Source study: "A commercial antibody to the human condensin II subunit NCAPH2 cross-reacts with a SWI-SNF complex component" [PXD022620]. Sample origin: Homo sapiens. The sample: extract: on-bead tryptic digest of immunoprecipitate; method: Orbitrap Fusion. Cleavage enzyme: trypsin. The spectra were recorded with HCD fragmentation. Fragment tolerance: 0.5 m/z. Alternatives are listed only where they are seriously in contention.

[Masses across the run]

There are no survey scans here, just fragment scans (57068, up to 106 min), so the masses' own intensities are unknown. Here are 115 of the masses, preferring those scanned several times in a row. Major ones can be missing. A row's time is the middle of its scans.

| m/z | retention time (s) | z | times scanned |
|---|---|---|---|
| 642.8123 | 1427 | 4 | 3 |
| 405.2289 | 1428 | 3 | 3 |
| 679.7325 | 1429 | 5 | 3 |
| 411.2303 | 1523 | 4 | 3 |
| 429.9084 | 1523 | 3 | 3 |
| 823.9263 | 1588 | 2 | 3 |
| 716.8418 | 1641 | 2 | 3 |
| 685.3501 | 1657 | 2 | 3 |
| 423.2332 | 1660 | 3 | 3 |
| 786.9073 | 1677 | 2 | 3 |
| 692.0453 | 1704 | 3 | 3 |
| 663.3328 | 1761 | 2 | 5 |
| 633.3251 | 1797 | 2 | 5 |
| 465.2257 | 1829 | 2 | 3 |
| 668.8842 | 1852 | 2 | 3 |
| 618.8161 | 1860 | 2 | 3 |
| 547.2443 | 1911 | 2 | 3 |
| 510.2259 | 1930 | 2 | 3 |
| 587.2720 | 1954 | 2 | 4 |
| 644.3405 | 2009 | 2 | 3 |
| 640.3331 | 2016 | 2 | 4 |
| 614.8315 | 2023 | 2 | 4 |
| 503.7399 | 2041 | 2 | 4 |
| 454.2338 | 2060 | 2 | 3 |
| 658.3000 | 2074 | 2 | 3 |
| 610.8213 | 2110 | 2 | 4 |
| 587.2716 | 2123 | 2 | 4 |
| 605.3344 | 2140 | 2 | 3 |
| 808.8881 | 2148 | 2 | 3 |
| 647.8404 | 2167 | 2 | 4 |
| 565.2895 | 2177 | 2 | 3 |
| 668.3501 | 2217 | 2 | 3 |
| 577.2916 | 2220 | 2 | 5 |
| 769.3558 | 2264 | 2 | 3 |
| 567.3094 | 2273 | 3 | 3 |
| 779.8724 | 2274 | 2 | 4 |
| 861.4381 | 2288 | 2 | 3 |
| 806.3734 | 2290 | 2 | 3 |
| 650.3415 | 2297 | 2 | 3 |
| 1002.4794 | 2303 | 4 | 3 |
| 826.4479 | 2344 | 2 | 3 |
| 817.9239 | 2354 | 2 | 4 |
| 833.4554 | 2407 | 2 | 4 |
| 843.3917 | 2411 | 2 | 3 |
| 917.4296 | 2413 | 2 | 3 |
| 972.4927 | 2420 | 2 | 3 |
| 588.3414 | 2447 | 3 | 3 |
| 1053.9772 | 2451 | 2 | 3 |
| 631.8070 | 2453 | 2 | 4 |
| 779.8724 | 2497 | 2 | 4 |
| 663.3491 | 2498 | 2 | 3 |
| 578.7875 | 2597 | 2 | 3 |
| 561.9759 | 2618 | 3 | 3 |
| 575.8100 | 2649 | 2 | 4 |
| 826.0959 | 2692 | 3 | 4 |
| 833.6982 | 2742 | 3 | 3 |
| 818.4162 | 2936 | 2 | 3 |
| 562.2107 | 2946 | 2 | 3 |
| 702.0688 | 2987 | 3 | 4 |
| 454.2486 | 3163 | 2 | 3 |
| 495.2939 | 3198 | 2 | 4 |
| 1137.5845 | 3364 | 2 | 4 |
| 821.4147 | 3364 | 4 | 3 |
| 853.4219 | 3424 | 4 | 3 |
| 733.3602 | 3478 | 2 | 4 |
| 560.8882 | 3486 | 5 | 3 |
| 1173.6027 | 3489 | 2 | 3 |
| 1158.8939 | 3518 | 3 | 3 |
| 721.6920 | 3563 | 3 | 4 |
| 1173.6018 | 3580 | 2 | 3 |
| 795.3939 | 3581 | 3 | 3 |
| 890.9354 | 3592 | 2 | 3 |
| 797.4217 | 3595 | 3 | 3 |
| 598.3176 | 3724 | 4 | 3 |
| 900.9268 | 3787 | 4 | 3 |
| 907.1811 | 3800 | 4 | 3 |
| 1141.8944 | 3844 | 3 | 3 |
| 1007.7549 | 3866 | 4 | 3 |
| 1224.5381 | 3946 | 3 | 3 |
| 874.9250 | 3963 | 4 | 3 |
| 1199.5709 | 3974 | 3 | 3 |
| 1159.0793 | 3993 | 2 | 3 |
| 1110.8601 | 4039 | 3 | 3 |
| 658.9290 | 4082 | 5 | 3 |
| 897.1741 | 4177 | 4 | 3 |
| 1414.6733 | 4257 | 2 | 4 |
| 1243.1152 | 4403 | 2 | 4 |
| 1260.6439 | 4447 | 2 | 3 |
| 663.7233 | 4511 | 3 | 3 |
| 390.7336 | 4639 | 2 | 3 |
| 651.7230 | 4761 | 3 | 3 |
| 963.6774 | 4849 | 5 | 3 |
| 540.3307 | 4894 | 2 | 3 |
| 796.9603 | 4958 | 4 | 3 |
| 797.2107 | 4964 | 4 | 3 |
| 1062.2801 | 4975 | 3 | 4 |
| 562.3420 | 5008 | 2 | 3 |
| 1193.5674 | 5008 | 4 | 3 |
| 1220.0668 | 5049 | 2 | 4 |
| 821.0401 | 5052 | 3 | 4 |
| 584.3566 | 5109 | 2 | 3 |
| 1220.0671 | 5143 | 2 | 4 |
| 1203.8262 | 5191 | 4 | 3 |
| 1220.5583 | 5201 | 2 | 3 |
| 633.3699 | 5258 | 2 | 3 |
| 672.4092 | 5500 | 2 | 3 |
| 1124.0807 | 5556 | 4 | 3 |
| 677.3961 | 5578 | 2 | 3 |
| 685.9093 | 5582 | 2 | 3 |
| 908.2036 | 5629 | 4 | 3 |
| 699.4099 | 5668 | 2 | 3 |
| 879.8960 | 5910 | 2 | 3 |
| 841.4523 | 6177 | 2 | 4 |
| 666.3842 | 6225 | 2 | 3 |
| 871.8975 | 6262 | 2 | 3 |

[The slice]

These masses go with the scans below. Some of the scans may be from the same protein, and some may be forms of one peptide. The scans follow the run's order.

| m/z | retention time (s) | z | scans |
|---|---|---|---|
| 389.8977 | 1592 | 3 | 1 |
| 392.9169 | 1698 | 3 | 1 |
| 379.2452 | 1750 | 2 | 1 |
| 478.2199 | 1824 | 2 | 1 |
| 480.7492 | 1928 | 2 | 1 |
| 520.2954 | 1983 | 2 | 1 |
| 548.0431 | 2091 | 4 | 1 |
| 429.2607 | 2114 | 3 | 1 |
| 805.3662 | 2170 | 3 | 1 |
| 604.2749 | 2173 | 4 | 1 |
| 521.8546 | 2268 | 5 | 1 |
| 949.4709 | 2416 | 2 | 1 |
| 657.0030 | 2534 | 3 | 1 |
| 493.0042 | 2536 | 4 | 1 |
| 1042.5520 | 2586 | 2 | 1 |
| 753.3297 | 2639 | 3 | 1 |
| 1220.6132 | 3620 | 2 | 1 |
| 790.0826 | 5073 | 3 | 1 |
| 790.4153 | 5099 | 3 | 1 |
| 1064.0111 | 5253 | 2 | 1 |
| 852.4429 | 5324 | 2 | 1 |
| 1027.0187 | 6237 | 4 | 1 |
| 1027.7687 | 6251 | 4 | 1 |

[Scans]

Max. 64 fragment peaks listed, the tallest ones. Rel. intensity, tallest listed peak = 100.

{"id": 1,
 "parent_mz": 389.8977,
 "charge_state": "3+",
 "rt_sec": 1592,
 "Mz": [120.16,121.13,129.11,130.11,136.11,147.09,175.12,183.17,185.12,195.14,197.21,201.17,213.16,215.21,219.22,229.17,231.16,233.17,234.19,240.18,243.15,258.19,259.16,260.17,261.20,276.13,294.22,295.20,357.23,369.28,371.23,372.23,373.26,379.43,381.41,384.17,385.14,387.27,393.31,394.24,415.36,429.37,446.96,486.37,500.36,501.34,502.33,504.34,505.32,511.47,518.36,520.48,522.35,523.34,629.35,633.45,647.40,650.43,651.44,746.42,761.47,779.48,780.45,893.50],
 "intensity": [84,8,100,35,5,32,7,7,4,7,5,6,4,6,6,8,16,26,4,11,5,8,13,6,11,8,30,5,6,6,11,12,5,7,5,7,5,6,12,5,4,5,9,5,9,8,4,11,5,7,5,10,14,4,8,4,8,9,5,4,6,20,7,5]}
Matched peaks:
147.09 → y1
294.22 → y2
393.31 → y3
197.21 → y3 2+
522.35 → y4
650.43 → y5
779.48 → y6
446.96 → y7 2+
520.48 → y8 2+
276.13 → b2
195.14 → b3 2+
518.36 → b4
129.11 → y1-H2O
504.34 → y4-H2O
761.47 → y6-H2O
258.19 → b2-H2O
371.23 → b3-H2O
372.23 → b3-NH3
500.36 → b4-H2O
629.35 → b5-NH3
259.16 → b2-NH3 or b6 3+
120.16 → immonium F
373.26 → b3-NH3 M+1
523.34 → y4 M+1
780.45 → y6 M+1
Ranked matches:
1. KFLEKEVFK (confidence 0.99)
Protein: Protein polybromo-1 (PBRM1, Q86U86)

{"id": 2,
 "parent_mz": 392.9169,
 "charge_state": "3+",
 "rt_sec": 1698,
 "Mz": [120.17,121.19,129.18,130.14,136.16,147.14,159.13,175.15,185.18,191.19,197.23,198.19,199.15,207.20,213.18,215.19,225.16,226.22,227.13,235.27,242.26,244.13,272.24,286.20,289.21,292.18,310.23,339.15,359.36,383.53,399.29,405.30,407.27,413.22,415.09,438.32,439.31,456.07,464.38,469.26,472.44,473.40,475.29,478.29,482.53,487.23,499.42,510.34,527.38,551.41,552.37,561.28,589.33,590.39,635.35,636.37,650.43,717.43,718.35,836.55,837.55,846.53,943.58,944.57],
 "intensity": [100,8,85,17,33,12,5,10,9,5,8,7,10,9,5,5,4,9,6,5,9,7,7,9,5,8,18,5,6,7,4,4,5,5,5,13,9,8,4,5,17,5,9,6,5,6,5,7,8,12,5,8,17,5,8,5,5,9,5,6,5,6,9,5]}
Matched peaks:
147.14 → y1
310.23 → y2
438.32 → y3
551.41 → y4
650.43 → y5
836.55 → y7
242.26 → b2
527.38 → b5
129.18 → y1-H2O
292.18 → y2-H2O
225.16 → b2-NH3
510.34 → b5-NH3
136.16 → immonium Y
552.37 → y4 M+1
Ranked matches:
1. KIVDAVIKYK (confidence 0.99)
Protein: SWI/SNF-related matrix-associated actin-dependent regulator of chromatin subfamily A member 4 (SMARCA4, P51532)

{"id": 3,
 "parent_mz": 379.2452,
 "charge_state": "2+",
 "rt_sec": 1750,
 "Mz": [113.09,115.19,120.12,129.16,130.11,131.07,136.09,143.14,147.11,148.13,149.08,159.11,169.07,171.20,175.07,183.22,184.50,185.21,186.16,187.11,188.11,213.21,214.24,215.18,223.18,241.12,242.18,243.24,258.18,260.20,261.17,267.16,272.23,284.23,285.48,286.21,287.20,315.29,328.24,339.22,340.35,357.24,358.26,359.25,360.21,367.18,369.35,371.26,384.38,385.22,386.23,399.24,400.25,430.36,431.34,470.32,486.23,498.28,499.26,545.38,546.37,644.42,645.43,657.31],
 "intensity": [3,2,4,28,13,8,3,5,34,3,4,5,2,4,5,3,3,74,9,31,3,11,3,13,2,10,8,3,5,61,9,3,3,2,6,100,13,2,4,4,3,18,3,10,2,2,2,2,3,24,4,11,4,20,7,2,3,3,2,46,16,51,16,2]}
Matched peaks:
147.11 → y1
260.20 → y2
359.25 → y3
430.36 → y4
545.38 → y5
644.42 → y6
213.21 → b2
328.24 → b3
399.24 → b4
498.28 → b5
129.16 → y1-H2O
185.21 → a2
470.32 → a5
360.21 → y3 M+1
400.25 → b4 M+1
431.34 → y4 M+1
546.37 → y5 M+1
645.43 → y6 M+1
Ranked matches:
1. IVDAVIK (confidence 0.99)
Protein: SWI/SNF-related matrix-associated actin-dependent regulator of chromatin subfamily A member 4 (SMARCA4, P51532)

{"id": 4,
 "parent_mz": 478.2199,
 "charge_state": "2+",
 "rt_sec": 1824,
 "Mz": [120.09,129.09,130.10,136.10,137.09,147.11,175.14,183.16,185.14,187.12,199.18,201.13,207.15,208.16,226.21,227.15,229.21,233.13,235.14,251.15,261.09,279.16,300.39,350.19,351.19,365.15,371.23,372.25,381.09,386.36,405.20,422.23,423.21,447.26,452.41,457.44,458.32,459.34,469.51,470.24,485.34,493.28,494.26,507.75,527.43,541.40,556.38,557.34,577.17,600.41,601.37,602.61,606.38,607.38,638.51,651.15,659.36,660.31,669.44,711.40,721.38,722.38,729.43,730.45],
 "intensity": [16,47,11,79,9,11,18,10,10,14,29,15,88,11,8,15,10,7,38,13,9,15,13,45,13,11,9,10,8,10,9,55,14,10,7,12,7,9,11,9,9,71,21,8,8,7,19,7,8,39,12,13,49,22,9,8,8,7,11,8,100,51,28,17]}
Matched peaks:
175.14 → y1
365.15 → y3
422.23 → y4
493.28 → y5
606.38 → y6
721.38 → y7
235.14 → b2
350.19 → b3
405.20 → y4-NH3
207.15 → a2
469.51 → p-H2O 2+
136.10 → immonium Y
351.19 → b3 M+1
423.21 → y4 M+1
494.26 → y5 M+1
607.38 → y6 M+1
722.38 → y7 M+1
Ranked matches:
1. AYDLAGSCR (confidence 0.90)
Protein: DNA topoisomerase 2-beta (TOP2B, Q02880)

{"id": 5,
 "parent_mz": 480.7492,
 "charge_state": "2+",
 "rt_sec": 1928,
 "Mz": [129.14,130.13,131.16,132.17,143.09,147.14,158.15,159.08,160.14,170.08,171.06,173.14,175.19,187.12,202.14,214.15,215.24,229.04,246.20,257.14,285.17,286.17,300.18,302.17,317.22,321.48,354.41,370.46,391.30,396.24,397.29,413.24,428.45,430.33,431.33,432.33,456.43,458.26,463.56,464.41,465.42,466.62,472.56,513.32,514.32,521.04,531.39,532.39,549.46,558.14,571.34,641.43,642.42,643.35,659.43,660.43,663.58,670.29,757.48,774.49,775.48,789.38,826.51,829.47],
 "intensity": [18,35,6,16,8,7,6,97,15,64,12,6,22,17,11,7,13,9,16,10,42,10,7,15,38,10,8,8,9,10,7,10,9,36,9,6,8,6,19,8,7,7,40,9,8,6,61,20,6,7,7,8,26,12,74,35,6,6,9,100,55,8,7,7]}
Matched peaks:
175.19 → y1
246.20 → y2
317.22 → y3
430.33 → y4
531.39 → y5
659.43 → y6
774.49 → y7
302.17 → b2
158.15 → y1-NH3
300.18 → y3-NH3
641.43 → y6-H2O
642.42 → y6-NH3
757.48 → y7-NH3
413.24 → b3-NH3
513.32 → y5-H2O or b4-H2O
431.33 → y4 M+1
532.39 → y5 M+1
643.35 → y6-NH3 M+1
660.43 → y6 M+1
775.48 → y7 M+1
Ranked matches:
1. WDQTLAAR (confidence 0.99)
Protein: Protein polybromo-1 (PBRM1, Q86U86)

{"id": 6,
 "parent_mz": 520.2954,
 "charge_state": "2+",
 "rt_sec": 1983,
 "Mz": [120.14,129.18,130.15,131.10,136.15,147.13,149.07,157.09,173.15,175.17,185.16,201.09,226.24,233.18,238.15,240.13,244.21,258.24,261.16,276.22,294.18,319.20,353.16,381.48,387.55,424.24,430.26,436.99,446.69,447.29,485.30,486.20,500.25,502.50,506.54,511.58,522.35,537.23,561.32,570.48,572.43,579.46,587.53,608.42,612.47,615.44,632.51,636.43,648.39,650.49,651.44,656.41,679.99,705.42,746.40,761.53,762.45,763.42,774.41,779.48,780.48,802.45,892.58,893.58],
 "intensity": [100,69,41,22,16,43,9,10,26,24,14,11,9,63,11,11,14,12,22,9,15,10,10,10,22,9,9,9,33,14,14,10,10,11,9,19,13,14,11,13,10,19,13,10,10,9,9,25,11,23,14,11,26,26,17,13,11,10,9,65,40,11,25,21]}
Compared with scan 1, the neutral mass is about 128.10 Da lighter. Recurring here: scan 1's y1, y2, y4, y5, y6 and y7 2+.
Matched peaks:
147.13 → y1
294.18 → y2
522.35 → y4
650.49 → y5
779.48 → y6
892.58 → y7
446.69 → y7 2+
261.16 → b2
746.40 → b6
129.18 → y1-H2O
276.22 → y2-H2O
500.25 → b4-H2O
233.18 → a2
511.58 → p-H2O 2+
780.48 → y6 M+1
Ranked matches:
1. FLEKEVFK (confidence 0.99)
Protein: Protein polybromo-1 (PBRM1, Q86U86)

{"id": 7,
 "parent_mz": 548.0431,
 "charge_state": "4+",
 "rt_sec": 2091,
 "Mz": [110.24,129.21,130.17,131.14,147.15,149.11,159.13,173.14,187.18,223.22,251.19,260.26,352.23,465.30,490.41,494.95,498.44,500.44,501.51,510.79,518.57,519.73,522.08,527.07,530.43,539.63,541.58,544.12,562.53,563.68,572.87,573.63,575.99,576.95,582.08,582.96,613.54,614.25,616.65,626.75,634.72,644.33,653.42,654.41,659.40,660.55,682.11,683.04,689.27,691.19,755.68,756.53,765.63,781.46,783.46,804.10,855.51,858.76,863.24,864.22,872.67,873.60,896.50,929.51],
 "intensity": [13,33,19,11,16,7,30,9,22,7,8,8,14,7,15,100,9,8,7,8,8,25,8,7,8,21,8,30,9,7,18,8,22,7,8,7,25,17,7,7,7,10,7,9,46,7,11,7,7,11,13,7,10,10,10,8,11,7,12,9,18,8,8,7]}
Matched peaks:
147.15 → y1
260.26 → y2
562.53 → y9 2+
626.75 → y10 2+
691.19 → y11 2+
755.68 → y12 2+
863.24 → y14 2+
613.54 → y15 3+
659.40 → y16 3+
352.23 → b3
465.30 → b4
804.10 → b14 2+
872.67 → b15 2+
644.33 → b16 3+
129.21 → y1-H2O
187.18 → a2
781.46 → a7
110.24 → immonium H
159.13 → immonium W
Ranked matches:
1. DVHLSKEQESRLPSHWLK (confidence 0.99)
Protein: Protein polybromo-1 (PBRM1, Q86U86)

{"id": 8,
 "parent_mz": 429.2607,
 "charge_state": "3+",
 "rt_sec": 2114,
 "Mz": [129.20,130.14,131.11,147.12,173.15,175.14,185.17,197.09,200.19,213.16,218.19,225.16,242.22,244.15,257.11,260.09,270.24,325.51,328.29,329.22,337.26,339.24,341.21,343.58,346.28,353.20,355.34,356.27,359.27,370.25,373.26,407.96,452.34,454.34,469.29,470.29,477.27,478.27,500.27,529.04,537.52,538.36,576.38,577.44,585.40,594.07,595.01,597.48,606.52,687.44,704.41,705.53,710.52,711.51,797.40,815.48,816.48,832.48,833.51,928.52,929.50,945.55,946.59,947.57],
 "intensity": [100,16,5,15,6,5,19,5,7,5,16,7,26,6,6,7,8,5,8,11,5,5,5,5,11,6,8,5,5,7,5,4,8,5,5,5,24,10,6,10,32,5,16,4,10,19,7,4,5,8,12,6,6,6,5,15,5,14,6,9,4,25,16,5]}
Matched peaks:
147.12 → y1
218.19 → y2
346.28 → y3
477.27 → y4
576.38 → y5
704.41 → y6
832.48 → y7
945.55 → y8
537.52 → y9 2+
594.07 → y10 2+
213.16 → b2
341.21 → b3
454.34 → b4
710.52 → b6
129.20 → y1-H2O
200.19 → y2-H2O
329.22 → y3-NH3
815.48 → y7-NH3
928.52 → y8-NH3
185.17 → a2
478.27 → y4 M+1
577.44 → y5 M+1
705.53 → y6 M+1
816.48 → y7-NH3 M+1
833.51 → y7 M+1
929.50 → y8-NH3 M+1
946.59 → y8 M+1
Ranked matches:
1. VLKLQQVMQAK (confidence 0.99)
Protein: Protein polybromo-1 (PBRM1, Q86U86)

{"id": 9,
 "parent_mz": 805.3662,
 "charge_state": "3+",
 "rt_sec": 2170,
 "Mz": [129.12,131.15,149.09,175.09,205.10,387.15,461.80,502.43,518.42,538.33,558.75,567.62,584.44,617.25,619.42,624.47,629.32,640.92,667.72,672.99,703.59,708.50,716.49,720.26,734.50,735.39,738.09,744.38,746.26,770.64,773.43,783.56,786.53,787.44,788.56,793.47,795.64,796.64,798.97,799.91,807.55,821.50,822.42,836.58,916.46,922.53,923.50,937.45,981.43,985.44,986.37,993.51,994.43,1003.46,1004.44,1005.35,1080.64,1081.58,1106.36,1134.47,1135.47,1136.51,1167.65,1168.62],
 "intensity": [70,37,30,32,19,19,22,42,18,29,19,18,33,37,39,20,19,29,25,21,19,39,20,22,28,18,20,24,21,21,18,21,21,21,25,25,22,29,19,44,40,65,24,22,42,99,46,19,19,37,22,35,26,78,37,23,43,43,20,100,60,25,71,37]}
Matched peaks:
175.09 → y1
518.42 → y5
619.42 → y6
734.50 → y7
821.50 → y8
922.53 → y9
461.80 → y9 2+
993.51 → y10
1080.64 → y11
1167.65 → y12
584.44 → y12 2+
640.92 → y13 2+
807.55 → y16 2+
387.15 → b3
629.32 → b5
744.38 → b6
916.46 → b8
1003.46 → b9
502.43 → b9 2+
1134.47 → b10
624.47 → b11 2+
667.72 → b12 2+
985.44 → b9-H2O
738.09 → b14-H2O 2+
788.56 → b15-H2O 2+
129.12 → a1
773.43 → a7
822.42 → y8 M+1
923.50 → y9 M+1
986.37 → b9-H2O M+1
994.43 → y10 M+1
1004.44 → b9 M+1
1135.47 → b10 M+1
1168.62 → y12 M+1
Ranked matches:
1. RDDIEDGDSMISSATSDTGSAKR (confidence 0.99)
Protein: Protein polybromo-1 (PBRM1, Q86U86)

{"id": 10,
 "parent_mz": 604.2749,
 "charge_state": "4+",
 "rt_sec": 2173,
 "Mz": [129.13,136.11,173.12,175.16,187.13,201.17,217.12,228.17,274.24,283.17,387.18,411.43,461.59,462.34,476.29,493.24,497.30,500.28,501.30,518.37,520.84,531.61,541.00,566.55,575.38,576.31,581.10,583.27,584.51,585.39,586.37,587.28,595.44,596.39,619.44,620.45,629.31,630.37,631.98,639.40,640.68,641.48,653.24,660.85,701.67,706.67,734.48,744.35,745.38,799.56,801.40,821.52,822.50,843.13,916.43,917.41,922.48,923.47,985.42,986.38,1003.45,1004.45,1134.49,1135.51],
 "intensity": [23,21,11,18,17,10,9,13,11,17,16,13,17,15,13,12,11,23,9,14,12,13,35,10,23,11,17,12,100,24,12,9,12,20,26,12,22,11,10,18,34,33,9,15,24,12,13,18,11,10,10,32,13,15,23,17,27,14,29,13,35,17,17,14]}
Same neutral mass as scan 9, in a different charge state and at about the same time. Recurring here: that scan's y1, y5, y6, y7, y8, y9, y12 2+ and y13 2+.
Matched peaks:
175.16 → y1
518.37 → y5
619.44 → y6
734.48 → y7
821.52 → y8
411.43 → y8 2+
922.48 → y9
497.30 → y10 2+
541.00 → y11 2+
584.51 → y12 2+
640.68 → y13 2+
706.67 → y14 2+
387.18 → b3
500.28 → b4
629.31 → b5
744.35 → b6
801.40 → b7
916.43 → b8
1003.45 → b9
1134.49 → b10
985.42 → b9-H2O
129.13 → a1
620.45 → y6 M+1
630.37 → b5 M+1
822.50 → y8 M+1
917.41 → b8 M+1
923.47 → y9 M+1
1004.45 → b9 M+1
1135.51 → b10 M+1
Ranked matches:
1. RDDIEDGDSMISSATSDTGSAKR (confidence 0.99)
Protein: Protein polybromo-1 (PBRM1, Q86U86)

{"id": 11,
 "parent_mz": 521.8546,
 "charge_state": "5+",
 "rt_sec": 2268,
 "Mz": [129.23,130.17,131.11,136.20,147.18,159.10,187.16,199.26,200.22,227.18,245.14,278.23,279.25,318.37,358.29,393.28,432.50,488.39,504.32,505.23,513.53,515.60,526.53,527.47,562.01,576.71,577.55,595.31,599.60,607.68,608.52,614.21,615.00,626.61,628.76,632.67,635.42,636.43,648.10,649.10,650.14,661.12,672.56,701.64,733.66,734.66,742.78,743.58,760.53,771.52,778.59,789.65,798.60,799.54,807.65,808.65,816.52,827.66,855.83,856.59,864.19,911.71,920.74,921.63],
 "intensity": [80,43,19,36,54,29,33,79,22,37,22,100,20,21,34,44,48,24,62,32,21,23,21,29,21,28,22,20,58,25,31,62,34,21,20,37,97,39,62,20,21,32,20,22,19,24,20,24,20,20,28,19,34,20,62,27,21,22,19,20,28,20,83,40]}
Matched peaks:
147.18 → y1
278.23 → y2
393.28 → y3
635.42 → y5
318.37 → y5 2+
227.18 → b2
734.66 → b12 2+
827.66 → b14 2+
595.31 → b15 3+
920.74 → b16 2+
614.21 → b16 3+
856.59 → y15-H2O 2+
911.71 → b16-H2O 2+
199.26 → a2
136.20 → immonium Y
636.43 → y5 M+1
Ranked matches:
1. IIEHNIRNDKYAGEEGMIEDMK (confidence 0.99)
Protein: Protein polybromo-1 (PBRM1, Q86U86)

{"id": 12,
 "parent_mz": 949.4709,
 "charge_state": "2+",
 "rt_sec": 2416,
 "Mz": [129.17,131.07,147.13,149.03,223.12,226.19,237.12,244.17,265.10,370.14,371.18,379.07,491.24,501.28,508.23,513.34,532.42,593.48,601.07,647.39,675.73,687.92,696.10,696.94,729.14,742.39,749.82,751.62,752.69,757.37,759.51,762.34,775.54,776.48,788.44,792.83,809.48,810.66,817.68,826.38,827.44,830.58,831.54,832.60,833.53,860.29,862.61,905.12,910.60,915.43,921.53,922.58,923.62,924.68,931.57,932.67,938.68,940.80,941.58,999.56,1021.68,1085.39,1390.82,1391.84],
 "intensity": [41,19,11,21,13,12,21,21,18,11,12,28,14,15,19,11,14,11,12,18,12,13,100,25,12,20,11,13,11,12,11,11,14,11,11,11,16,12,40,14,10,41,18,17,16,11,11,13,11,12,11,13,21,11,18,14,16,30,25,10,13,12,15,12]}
Matched peaks:
147.13 → y1
532.42 → y5
647.39 → y6
775.54 → y7
922.58 → y8
1021.68 → y9
1390.82 → y13
696.10 → y13 2+
817.68 → y15 2+
265.10 → b2
379.07 → b3
508.23 → b4
129.17 → y1-H2O
491.24 → b4-NH3
860.29 → b8-NH3
237.12 → a2
940.80 → p-H2O 2+
1391.84 → y13 M+1
Ranked matches:
1. TYNEPGSQVFKDANSIK (confidence 0.99)
Protein: Protein polybromo-1 (PBRM1, Q86U86)

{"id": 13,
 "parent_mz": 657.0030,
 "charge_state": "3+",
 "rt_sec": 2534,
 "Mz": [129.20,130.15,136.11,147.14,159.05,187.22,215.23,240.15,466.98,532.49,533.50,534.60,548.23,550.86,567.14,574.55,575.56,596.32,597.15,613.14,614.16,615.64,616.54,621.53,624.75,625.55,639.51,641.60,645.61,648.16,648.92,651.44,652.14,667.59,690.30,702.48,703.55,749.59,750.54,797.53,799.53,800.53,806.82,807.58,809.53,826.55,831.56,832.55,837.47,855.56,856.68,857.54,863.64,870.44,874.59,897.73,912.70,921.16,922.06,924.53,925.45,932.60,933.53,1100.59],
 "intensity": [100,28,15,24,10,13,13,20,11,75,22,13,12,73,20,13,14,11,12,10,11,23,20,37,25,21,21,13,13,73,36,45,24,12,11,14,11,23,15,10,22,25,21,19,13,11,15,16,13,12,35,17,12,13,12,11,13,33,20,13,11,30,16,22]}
Matched peaks:
147.14 → y1
702.48 → y5
831.56 → y6
932.60 → y7
466.98 → y7 2+
567.14 → y9 2+
749.59 → y12 2+
806.82 → y13 2+
856.68 → y14 2+
921.16 → y15 2+
837.47 → b7
924.53 → b8
855.56 → b14 2+
129.20 → y1-H2O
240.15 → b2-H2O
651.44 → p-H2O 3+
136.11 → immonium Y
159.05 → immonium W
933.53 → y7 M+1
Ranked matches:
1. KEVDYSDSLTEKQWLK (confidence 0.99)
Protein: SWI/SNF-related matrix-associated actin-dependent regulator of chromatin subfamily A member 4 (SMARCA4, P51532)

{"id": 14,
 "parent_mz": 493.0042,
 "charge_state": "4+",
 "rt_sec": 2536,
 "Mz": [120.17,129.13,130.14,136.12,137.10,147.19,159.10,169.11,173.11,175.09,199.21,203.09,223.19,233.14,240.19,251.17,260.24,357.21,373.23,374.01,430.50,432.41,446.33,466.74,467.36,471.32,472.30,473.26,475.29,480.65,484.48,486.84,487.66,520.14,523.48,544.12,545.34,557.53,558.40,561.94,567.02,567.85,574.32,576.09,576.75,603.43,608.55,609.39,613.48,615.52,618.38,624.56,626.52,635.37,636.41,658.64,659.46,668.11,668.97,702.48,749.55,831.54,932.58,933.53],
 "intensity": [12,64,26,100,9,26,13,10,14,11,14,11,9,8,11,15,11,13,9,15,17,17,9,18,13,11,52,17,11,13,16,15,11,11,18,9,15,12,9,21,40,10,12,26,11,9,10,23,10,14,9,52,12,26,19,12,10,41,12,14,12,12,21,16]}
The same neutral mass as scan 13, at another charge and at about the same time. Shared peaks include that scan's y1, y5, y6, y7, y9 2+ and y12 2+.
Matched peaks:
147.19 → y1
260.24 → y2
446.33 → y3
574.32 → y4
702.48 → y5
831.54 → y6
932.58 → y7
523.48 → y8 2+
567.02 → y9 2+
624.56 → y10 2+
668.11 → y11 2+
749.55 → y12 2+
357.21 → b3
472.30 → b4
635.37 → b5
129.13 → y1-H2O
240.19 → b2-H2O
136.12 → immonium Y
159.10 → immonium W
473.26 → b4 M+1
Ranked matches:
1. KEVDYSDSLTEKQWLK (confidence 0.99)
Protein: SWI/SNF-related matrix-associated actin-dependent regulator of chromatin subfamily A member 4 (SMARCA4, P51532)

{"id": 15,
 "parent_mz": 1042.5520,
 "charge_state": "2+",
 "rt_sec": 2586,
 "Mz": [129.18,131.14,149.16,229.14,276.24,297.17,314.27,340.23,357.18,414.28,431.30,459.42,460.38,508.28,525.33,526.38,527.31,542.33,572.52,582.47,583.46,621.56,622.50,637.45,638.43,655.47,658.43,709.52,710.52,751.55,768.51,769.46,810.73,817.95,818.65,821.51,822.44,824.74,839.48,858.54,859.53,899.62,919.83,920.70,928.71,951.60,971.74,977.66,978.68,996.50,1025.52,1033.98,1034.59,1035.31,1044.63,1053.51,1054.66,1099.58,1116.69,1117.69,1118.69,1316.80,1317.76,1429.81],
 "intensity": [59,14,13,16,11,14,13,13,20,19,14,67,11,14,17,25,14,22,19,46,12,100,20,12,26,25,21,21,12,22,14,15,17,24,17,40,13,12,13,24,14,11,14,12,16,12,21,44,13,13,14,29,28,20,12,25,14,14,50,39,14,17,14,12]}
Matched peaks:
459.42 → y4
572.52 → y5
709.52 → y6
1116.69 → y9
1316.80 → y11
1429.81 → y12
928.71 → y16 2+
229.14 → b2
357.18 → b3
414.28 → b4
542.33 → b5
655.47 → b6
768.51 → b7
839.48 → b8
129.18 → y1-H2O
340.23 → b3-NH3
525.33 → b5-NH3
637.45 → b6-H2O
638.43 → b6-NH3
751.55 → b7-NH3
821.51 → b8-H2O
951.60 → b9-NH3
460.38 → y4 M+1
710.52 → y6 M+1
1117.69 → y9 M+1
1317.76 → y11 M+1
Ranked matches:
1. NNQGQLIAEPFYHLPSKK (confidence 0.99)
Protein: Protein polybromo-1 (PBRM1, Q86U86)

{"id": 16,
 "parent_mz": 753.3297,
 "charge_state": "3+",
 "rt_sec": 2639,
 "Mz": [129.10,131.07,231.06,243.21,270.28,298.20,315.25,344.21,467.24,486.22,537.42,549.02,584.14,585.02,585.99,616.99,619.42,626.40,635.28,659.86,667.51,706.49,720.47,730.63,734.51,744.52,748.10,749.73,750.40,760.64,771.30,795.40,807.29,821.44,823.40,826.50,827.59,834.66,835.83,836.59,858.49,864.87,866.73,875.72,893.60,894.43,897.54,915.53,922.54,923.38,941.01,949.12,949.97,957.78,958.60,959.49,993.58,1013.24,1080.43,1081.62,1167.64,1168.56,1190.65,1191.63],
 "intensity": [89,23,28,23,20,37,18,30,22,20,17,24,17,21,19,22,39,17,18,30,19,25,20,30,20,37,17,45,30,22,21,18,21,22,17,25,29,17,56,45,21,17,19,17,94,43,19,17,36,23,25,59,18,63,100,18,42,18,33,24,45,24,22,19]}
Relative to scan 10, the neutral mass is about 156.10 Da lighter. Shared peaks include that scan's y6, y7, y8, y9 and y14 2+. Moved by the same mass: scan 10's b3 to 231.06 (b2 here), b4 to 344.21 (b3 here).
Matched peaks:
619.42 → y6
734.51 → y7
821.44 → y8
922.54 → y9
993.58 → y10
1167.64 → y12
706.49 → y14 2+
749.73 → y15 2+
807.29 → y16 2+
835.83 → y17 2+
893.60 → y18 2+
957.78 → y19 2+
231.06 → b2
344.21 → b3
659.86 → b13-H2O 2+
923.38 → y9 M+1
1168.56 → y12 M+1
Ranked matches:
1. DDIEDGDSMISSATSDTGSAKR (confidence 0.99)
Protein: Protein polybromo-1 (PBRM1, Q86U86)

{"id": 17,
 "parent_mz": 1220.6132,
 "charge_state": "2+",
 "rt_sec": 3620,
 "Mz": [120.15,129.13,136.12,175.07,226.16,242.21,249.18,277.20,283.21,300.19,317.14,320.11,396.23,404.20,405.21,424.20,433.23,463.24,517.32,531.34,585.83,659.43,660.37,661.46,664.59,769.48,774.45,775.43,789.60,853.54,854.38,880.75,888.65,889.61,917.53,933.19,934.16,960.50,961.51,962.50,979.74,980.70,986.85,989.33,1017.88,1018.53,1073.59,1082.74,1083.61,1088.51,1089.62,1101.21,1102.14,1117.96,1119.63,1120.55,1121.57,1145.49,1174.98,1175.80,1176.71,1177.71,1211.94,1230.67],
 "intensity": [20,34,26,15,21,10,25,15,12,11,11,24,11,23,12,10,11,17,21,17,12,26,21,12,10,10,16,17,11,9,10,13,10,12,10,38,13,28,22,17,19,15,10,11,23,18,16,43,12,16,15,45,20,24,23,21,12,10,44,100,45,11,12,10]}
Matched peaks:
175.07 → y1
317.14 → y3
531.34 → y5
659.43 → y6
774.45 → y7
960.50 → y8
1088.51 → y9
1175.80 → y10
853.54 → y15 2+
989.33 → y18 2+
277.20 → b2
463.24 → b4
300.19 → y3-NH3
249.18 → a2
961.51 → y8 M+1
1176.71 → y10 M+1
Ranked matches:
1. YIEGLSAESNSISKWDQTLAAR via the M+1 peak (confidence 0.45)
2. YIEGLSAESN[Deamidated]SISKWDQTLAAR (confidence 0.30)
3. YIEGLSAESNSISKWDQ[Deamidated]TLAAR (confidence 0.25)
Protein: Protein polybromo-1 (PBRM1, Q86U86)

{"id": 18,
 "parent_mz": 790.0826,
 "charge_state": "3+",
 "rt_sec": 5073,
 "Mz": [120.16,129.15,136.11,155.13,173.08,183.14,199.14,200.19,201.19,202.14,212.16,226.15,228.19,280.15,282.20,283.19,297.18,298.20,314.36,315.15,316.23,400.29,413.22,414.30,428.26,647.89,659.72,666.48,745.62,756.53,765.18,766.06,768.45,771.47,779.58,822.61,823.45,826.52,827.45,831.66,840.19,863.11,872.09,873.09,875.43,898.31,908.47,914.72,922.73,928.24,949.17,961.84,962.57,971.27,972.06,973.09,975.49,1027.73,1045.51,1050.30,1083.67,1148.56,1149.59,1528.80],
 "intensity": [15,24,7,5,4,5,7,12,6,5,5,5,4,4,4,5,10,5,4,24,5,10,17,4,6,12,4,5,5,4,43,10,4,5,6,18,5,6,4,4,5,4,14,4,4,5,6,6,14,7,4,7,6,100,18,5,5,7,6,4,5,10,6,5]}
Matched peaks:
666.48 → y5
779.58 → y6
908.47 → y7
1045.51 → y8
1148.56 → y9
1528.80 → y13
765.18 → y13 2+
822.61 → y14 2+
872.09 → y15 2+
922.73 → y16 2+
971.27 → y17 2+
647.89 → y17 3+
1027.73 → y18 2+
315.15 → b3
428.26 → b4
183.14 → b2-H2O
297.18 → b3-H2O
173.08 → a2
400.29 → a4
136.11 → immonium Y
1149.59 → y9 M+1
Ranked matches:
1. LSNLPTVDPIAVCHELYNTIR (confidence 0.90)
Protein: Protein polybromo-1 (PBRM1, Q86U86)

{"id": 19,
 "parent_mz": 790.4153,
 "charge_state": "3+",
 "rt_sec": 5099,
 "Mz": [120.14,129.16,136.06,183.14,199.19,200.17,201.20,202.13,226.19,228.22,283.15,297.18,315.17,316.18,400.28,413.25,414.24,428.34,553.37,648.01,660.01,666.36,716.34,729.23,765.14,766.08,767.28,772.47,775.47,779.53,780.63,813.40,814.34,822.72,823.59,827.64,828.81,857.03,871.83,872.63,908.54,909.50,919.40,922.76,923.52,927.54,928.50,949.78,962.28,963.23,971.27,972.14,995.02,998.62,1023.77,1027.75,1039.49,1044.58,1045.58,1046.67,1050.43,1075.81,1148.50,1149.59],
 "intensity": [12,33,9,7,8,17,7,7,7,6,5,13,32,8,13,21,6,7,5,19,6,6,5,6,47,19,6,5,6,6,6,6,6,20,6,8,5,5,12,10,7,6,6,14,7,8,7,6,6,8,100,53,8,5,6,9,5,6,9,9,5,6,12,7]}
Matched peaks:
666.36 → y5
779.53 → y6
908.54 → y7
1045.58 → y8
1148.50 → y9
660.01 → y11 2+
716.34 → y12 2+
765.14 → y13 2+
822.72 → y14 2+
871.83 → y15 2+
922.76 → y16 2+
971.27 → y17 2+
648.01 → y17 3+
1027.75 → y18 2+
315.17 → b3
428.34 → b4
183.14 → b2-H2O
297.18 → b3-H2O
919.40 → b9-H2O
400.28 → a4
136.06 → immonium Y
1149.59 → y9 M+1
Ranked matches:
1. LSNLPTVDPIAVCHELYNTIR via the M+1 peak (confidence 0.90)
Protein: Protein polybromo-1 (PBRM1, Q86U86)

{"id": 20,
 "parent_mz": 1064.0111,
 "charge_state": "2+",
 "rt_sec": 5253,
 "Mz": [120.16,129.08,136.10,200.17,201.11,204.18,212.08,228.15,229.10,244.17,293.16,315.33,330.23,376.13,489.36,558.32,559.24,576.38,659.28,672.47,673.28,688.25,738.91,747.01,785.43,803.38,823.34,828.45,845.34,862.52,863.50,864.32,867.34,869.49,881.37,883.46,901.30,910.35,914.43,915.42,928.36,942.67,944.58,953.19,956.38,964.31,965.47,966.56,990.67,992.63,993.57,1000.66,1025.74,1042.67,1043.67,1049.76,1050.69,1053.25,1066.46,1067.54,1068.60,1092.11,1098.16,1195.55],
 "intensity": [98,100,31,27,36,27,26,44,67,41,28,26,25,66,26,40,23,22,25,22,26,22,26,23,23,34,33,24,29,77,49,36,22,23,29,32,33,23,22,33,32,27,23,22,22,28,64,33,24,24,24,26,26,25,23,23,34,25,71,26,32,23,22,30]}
Matched peaks:
204.18 → y2
862.52 → y8
965.47 → y9
1066.46 → y10
1195.55 → y11
229.10 → b2
376.13 → b3
489.36 → b4
576.38 → b5
803.38 → b7
129.08 → y1-H2O
845.34 → y8-NH3
212.08 → b2-NH3
558.32 → b5-H2O
673.28 → b6-NH3
785.43 → b7-H2O
914.43 → b8-H2O
915.42 → b8-NH3
201.11 → a2
120.16 → immonium F
863.50 → y8 M+1
966.56 → y9 M+1
1067.54 → y10 M+1
Ranked matches:
1. EVFLSNLEETCPMTCILGK (confidence 0.90)
Protein: Protein polybromo-1 (PBRM1, Q86U86)

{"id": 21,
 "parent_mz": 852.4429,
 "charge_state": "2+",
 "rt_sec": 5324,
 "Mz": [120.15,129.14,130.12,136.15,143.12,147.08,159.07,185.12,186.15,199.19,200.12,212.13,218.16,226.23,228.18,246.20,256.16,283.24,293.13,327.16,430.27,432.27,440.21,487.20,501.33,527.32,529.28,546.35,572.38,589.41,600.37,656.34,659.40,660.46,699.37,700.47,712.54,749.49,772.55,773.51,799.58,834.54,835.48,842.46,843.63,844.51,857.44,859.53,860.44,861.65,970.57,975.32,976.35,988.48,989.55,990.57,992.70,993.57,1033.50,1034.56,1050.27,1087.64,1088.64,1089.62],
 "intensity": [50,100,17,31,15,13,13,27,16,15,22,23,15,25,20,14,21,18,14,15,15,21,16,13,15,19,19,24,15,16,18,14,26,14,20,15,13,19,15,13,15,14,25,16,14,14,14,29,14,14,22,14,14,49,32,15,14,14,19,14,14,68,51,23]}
Matched peaks:
147.08 → y1
246.20 → y2
432.27 → y3
546.35 → y4
659.40 → y5
772.55 → y6
859.53 → y7
988.48 → y8
1087.64 → y9
143.12 → b2
129.14 → y1-H2O
228.18 → y2-H2O
529.28 → y4-NH3
842.46 → y7-NH3
970.57 → y8-H2O
212.13 → b3-H2O
327.16 → b4-NH3
487.20 → b6-NH3
699.37 → b8-NH3
159.07 → immonium W
660.46 → y5 M+1
860.44 → y7 M+1
989.55 → y8 M+1
1088.64 → y9 M+1
Ranked matches:
1. AASNCGIVESILNWVK (confidence 0.90)
Protein: DNA topoisomerase 2-beta (TOP2B, Q02880)

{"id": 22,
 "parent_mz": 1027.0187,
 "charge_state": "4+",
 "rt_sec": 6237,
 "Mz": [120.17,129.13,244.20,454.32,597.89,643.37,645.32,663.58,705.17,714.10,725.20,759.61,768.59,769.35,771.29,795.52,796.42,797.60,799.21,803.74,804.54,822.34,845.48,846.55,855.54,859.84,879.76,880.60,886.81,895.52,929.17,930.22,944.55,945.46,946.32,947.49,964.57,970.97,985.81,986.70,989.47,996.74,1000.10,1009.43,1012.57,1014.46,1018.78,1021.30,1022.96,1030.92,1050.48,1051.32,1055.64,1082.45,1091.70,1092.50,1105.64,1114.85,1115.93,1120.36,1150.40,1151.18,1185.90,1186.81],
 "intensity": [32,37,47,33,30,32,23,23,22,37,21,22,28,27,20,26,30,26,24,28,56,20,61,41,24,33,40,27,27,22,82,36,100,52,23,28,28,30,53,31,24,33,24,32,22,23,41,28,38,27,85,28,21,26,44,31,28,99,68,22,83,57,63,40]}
Matched peaks:
244.20 → y2
454.32 → y4
996.74 → y9
663.58 → y12 2+
714.10 → y13 2+
822.34 → y15 2+
879.76 → y16 2+
929.17 → y17 2+
985.81 → y18 2+
1050.48 → y19 2+
1114.85 → y20 2+
1150.40 → y21 2+
1185.90 → y22 2+
643.37 → b6
845.48 → b8
944.55 → b9
597.89 → b11 2+
768.59 → b14 2+
129.13 → y1-H2O
1105.64 → y20-H2O 2+
1022.96 → p-H2O 4+
120.17 → immonium F
846.55 → b8 M+1
945.46 → b9 M+1
Ranked matches:
1. KNDIGDAMVFCLNNAEAAEEIVDCITESLSILKTPLPK (confidence 0.90)
Protein: U2 snRNP-associated SURP motif-containing protein (U2SURP, O15042)

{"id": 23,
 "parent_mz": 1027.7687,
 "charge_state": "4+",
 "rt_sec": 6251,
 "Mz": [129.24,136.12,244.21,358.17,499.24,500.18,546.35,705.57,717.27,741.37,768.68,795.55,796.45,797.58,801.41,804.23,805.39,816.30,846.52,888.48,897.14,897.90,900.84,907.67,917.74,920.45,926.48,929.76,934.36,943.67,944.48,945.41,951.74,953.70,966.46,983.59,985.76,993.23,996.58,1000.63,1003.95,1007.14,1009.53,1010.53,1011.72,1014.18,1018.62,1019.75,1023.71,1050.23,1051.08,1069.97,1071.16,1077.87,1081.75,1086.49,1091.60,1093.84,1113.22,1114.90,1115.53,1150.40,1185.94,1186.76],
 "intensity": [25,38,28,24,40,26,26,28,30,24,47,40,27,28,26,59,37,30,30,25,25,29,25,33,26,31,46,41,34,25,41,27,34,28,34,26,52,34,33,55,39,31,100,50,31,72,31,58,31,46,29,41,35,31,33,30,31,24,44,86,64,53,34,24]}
Matched peaks:
244.21 → y2
996.58 → y9
985.76 → y18 2+
1050.23 → y19 2+
1114.90 → y20 2+
1150.40 → y21 2+
1185.94 → y22 2+
358.17 → b3
944.48 → b9
1091.60 → b10
546.35 → b10 2+
129.24 → y1-H2O
945.41 → b9 M+1
Ranked matches:
1. KNDIGDAMVFCLNN[+0.9840]AEAAEEIVDCITESLSILKTPLPK via the M+2 peak (confidence 0.40)
2. KNDIGDAMVFCLN[+0.9840]NAEAAEEIVDCITESLSILKTPLPK via the M+2 peak (confidence 0.40)
3. KNDIGDAMVFCLNNAEAAEEIVDCITESLSILKTPLPK via the M+3 peak (confidence 0.05)
4. another sequence or form (confidence 0.15)
Protein: U2 snRNP-associated SURP motif-containing protein (U2SURP, O15042)

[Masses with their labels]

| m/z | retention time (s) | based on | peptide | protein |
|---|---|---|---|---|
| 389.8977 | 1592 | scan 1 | KFLEKEVFK | PBRM1 |
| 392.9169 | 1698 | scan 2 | KIVDAVIKYK | SMARCA4 |
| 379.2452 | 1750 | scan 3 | IVDAVIK | SMARCA4 |
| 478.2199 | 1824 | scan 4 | AYDLAGSCR | TOP2B |
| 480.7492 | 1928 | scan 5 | WDQTLAAR | PBRM1 |
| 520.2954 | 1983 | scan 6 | FLEKEVFK | PBRM1 |
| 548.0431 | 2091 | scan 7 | DVHLSKEQESRLPSHWLK | PBRM1 |
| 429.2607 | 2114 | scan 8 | VLKLQQVMQAK | PBRM1 |
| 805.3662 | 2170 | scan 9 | RDDIEDGDSMISSATSDTGSAKR | PBRM1 |
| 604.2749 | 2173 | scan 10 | RDDIEDGDSMISSATSDTGSAKR | PBRM1 |
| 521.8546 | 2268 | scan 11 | IIEHNIRNDKYAGEEGMIEDMK | PBRM1 |
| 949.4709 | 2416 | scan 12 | TYNEPGSQVFKDANSIK | PBRM1 |
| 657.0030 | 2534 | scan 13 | KEVDYSDSLTEKQWLK | SMARCA4 |
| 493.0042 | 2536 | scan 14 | KEVDYSDSLTEKQWLK | SMARCA4 |
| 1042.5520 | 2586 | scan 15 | NNQGQLIAEPFYHLPSKK | PBRM1 |
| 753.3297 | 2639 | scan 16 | DDIEDGDSMISSATSDTGSAKR | PBRM1 |
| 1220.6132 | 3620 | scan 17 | YIEGLSAESNSISKWDQTLAAR via the M+1 peak (uncertain) | PBRM1 |
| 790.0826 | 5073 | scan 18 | LSNLPTVDPIAVCHELYNTIR | PBRM1 |
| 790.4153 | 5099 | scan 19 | LSNLPTVDPIAVCHELYNTIR via the M+1 peak | PBRM1 |
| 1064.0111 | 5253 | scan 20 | EVFLSNLEETCPMTCILGK | PBRM1 |
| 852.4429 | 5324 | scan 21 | AASNCGIVESILNWVK | TOP2B |
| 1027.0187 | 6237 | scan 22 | KNDIGDAMVFCLNNAEAAEEIVDCITESLSILKTPLPK | U2SURP |
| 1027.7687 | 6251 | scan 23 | KNDIGDAMVFCLNN[+0.9840]AEAAEEIVDCITESLSILKTPLPK via the M+2 peak (uncertain) | U2SURP |

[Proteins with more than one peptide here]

- Scans 1, 5, 6, 7, 8, 9, 10, 11, 12, 15, 16, 17, 18, 19 and 20: 13 peptides of Protein polybromo-1 (PBRM1, Q86U86). These scans cover residues 38-58, 261-277, 398-415, 473-483, 490-512, 570-591, 1011-1019, 1214-1232, 1613-1634 and 1637-1654 of its 1689 residues.
- Scans 2, 3, 13 and 14: 3 peptides of SWI/SNF-related matrix-associated actin-dependent regulator of chromatin subfamily A member 4 (SMARCA4, P51532). These scans cover residues 1375-1390 and 1464-1473 of its 1647 residues.
- Scans 4 and 21: 2 peptides of DNA topoisomerase 2-beta (TOP2B, Q02880). These scans cover residues 264-272 and 422-437 of its 1626 residues.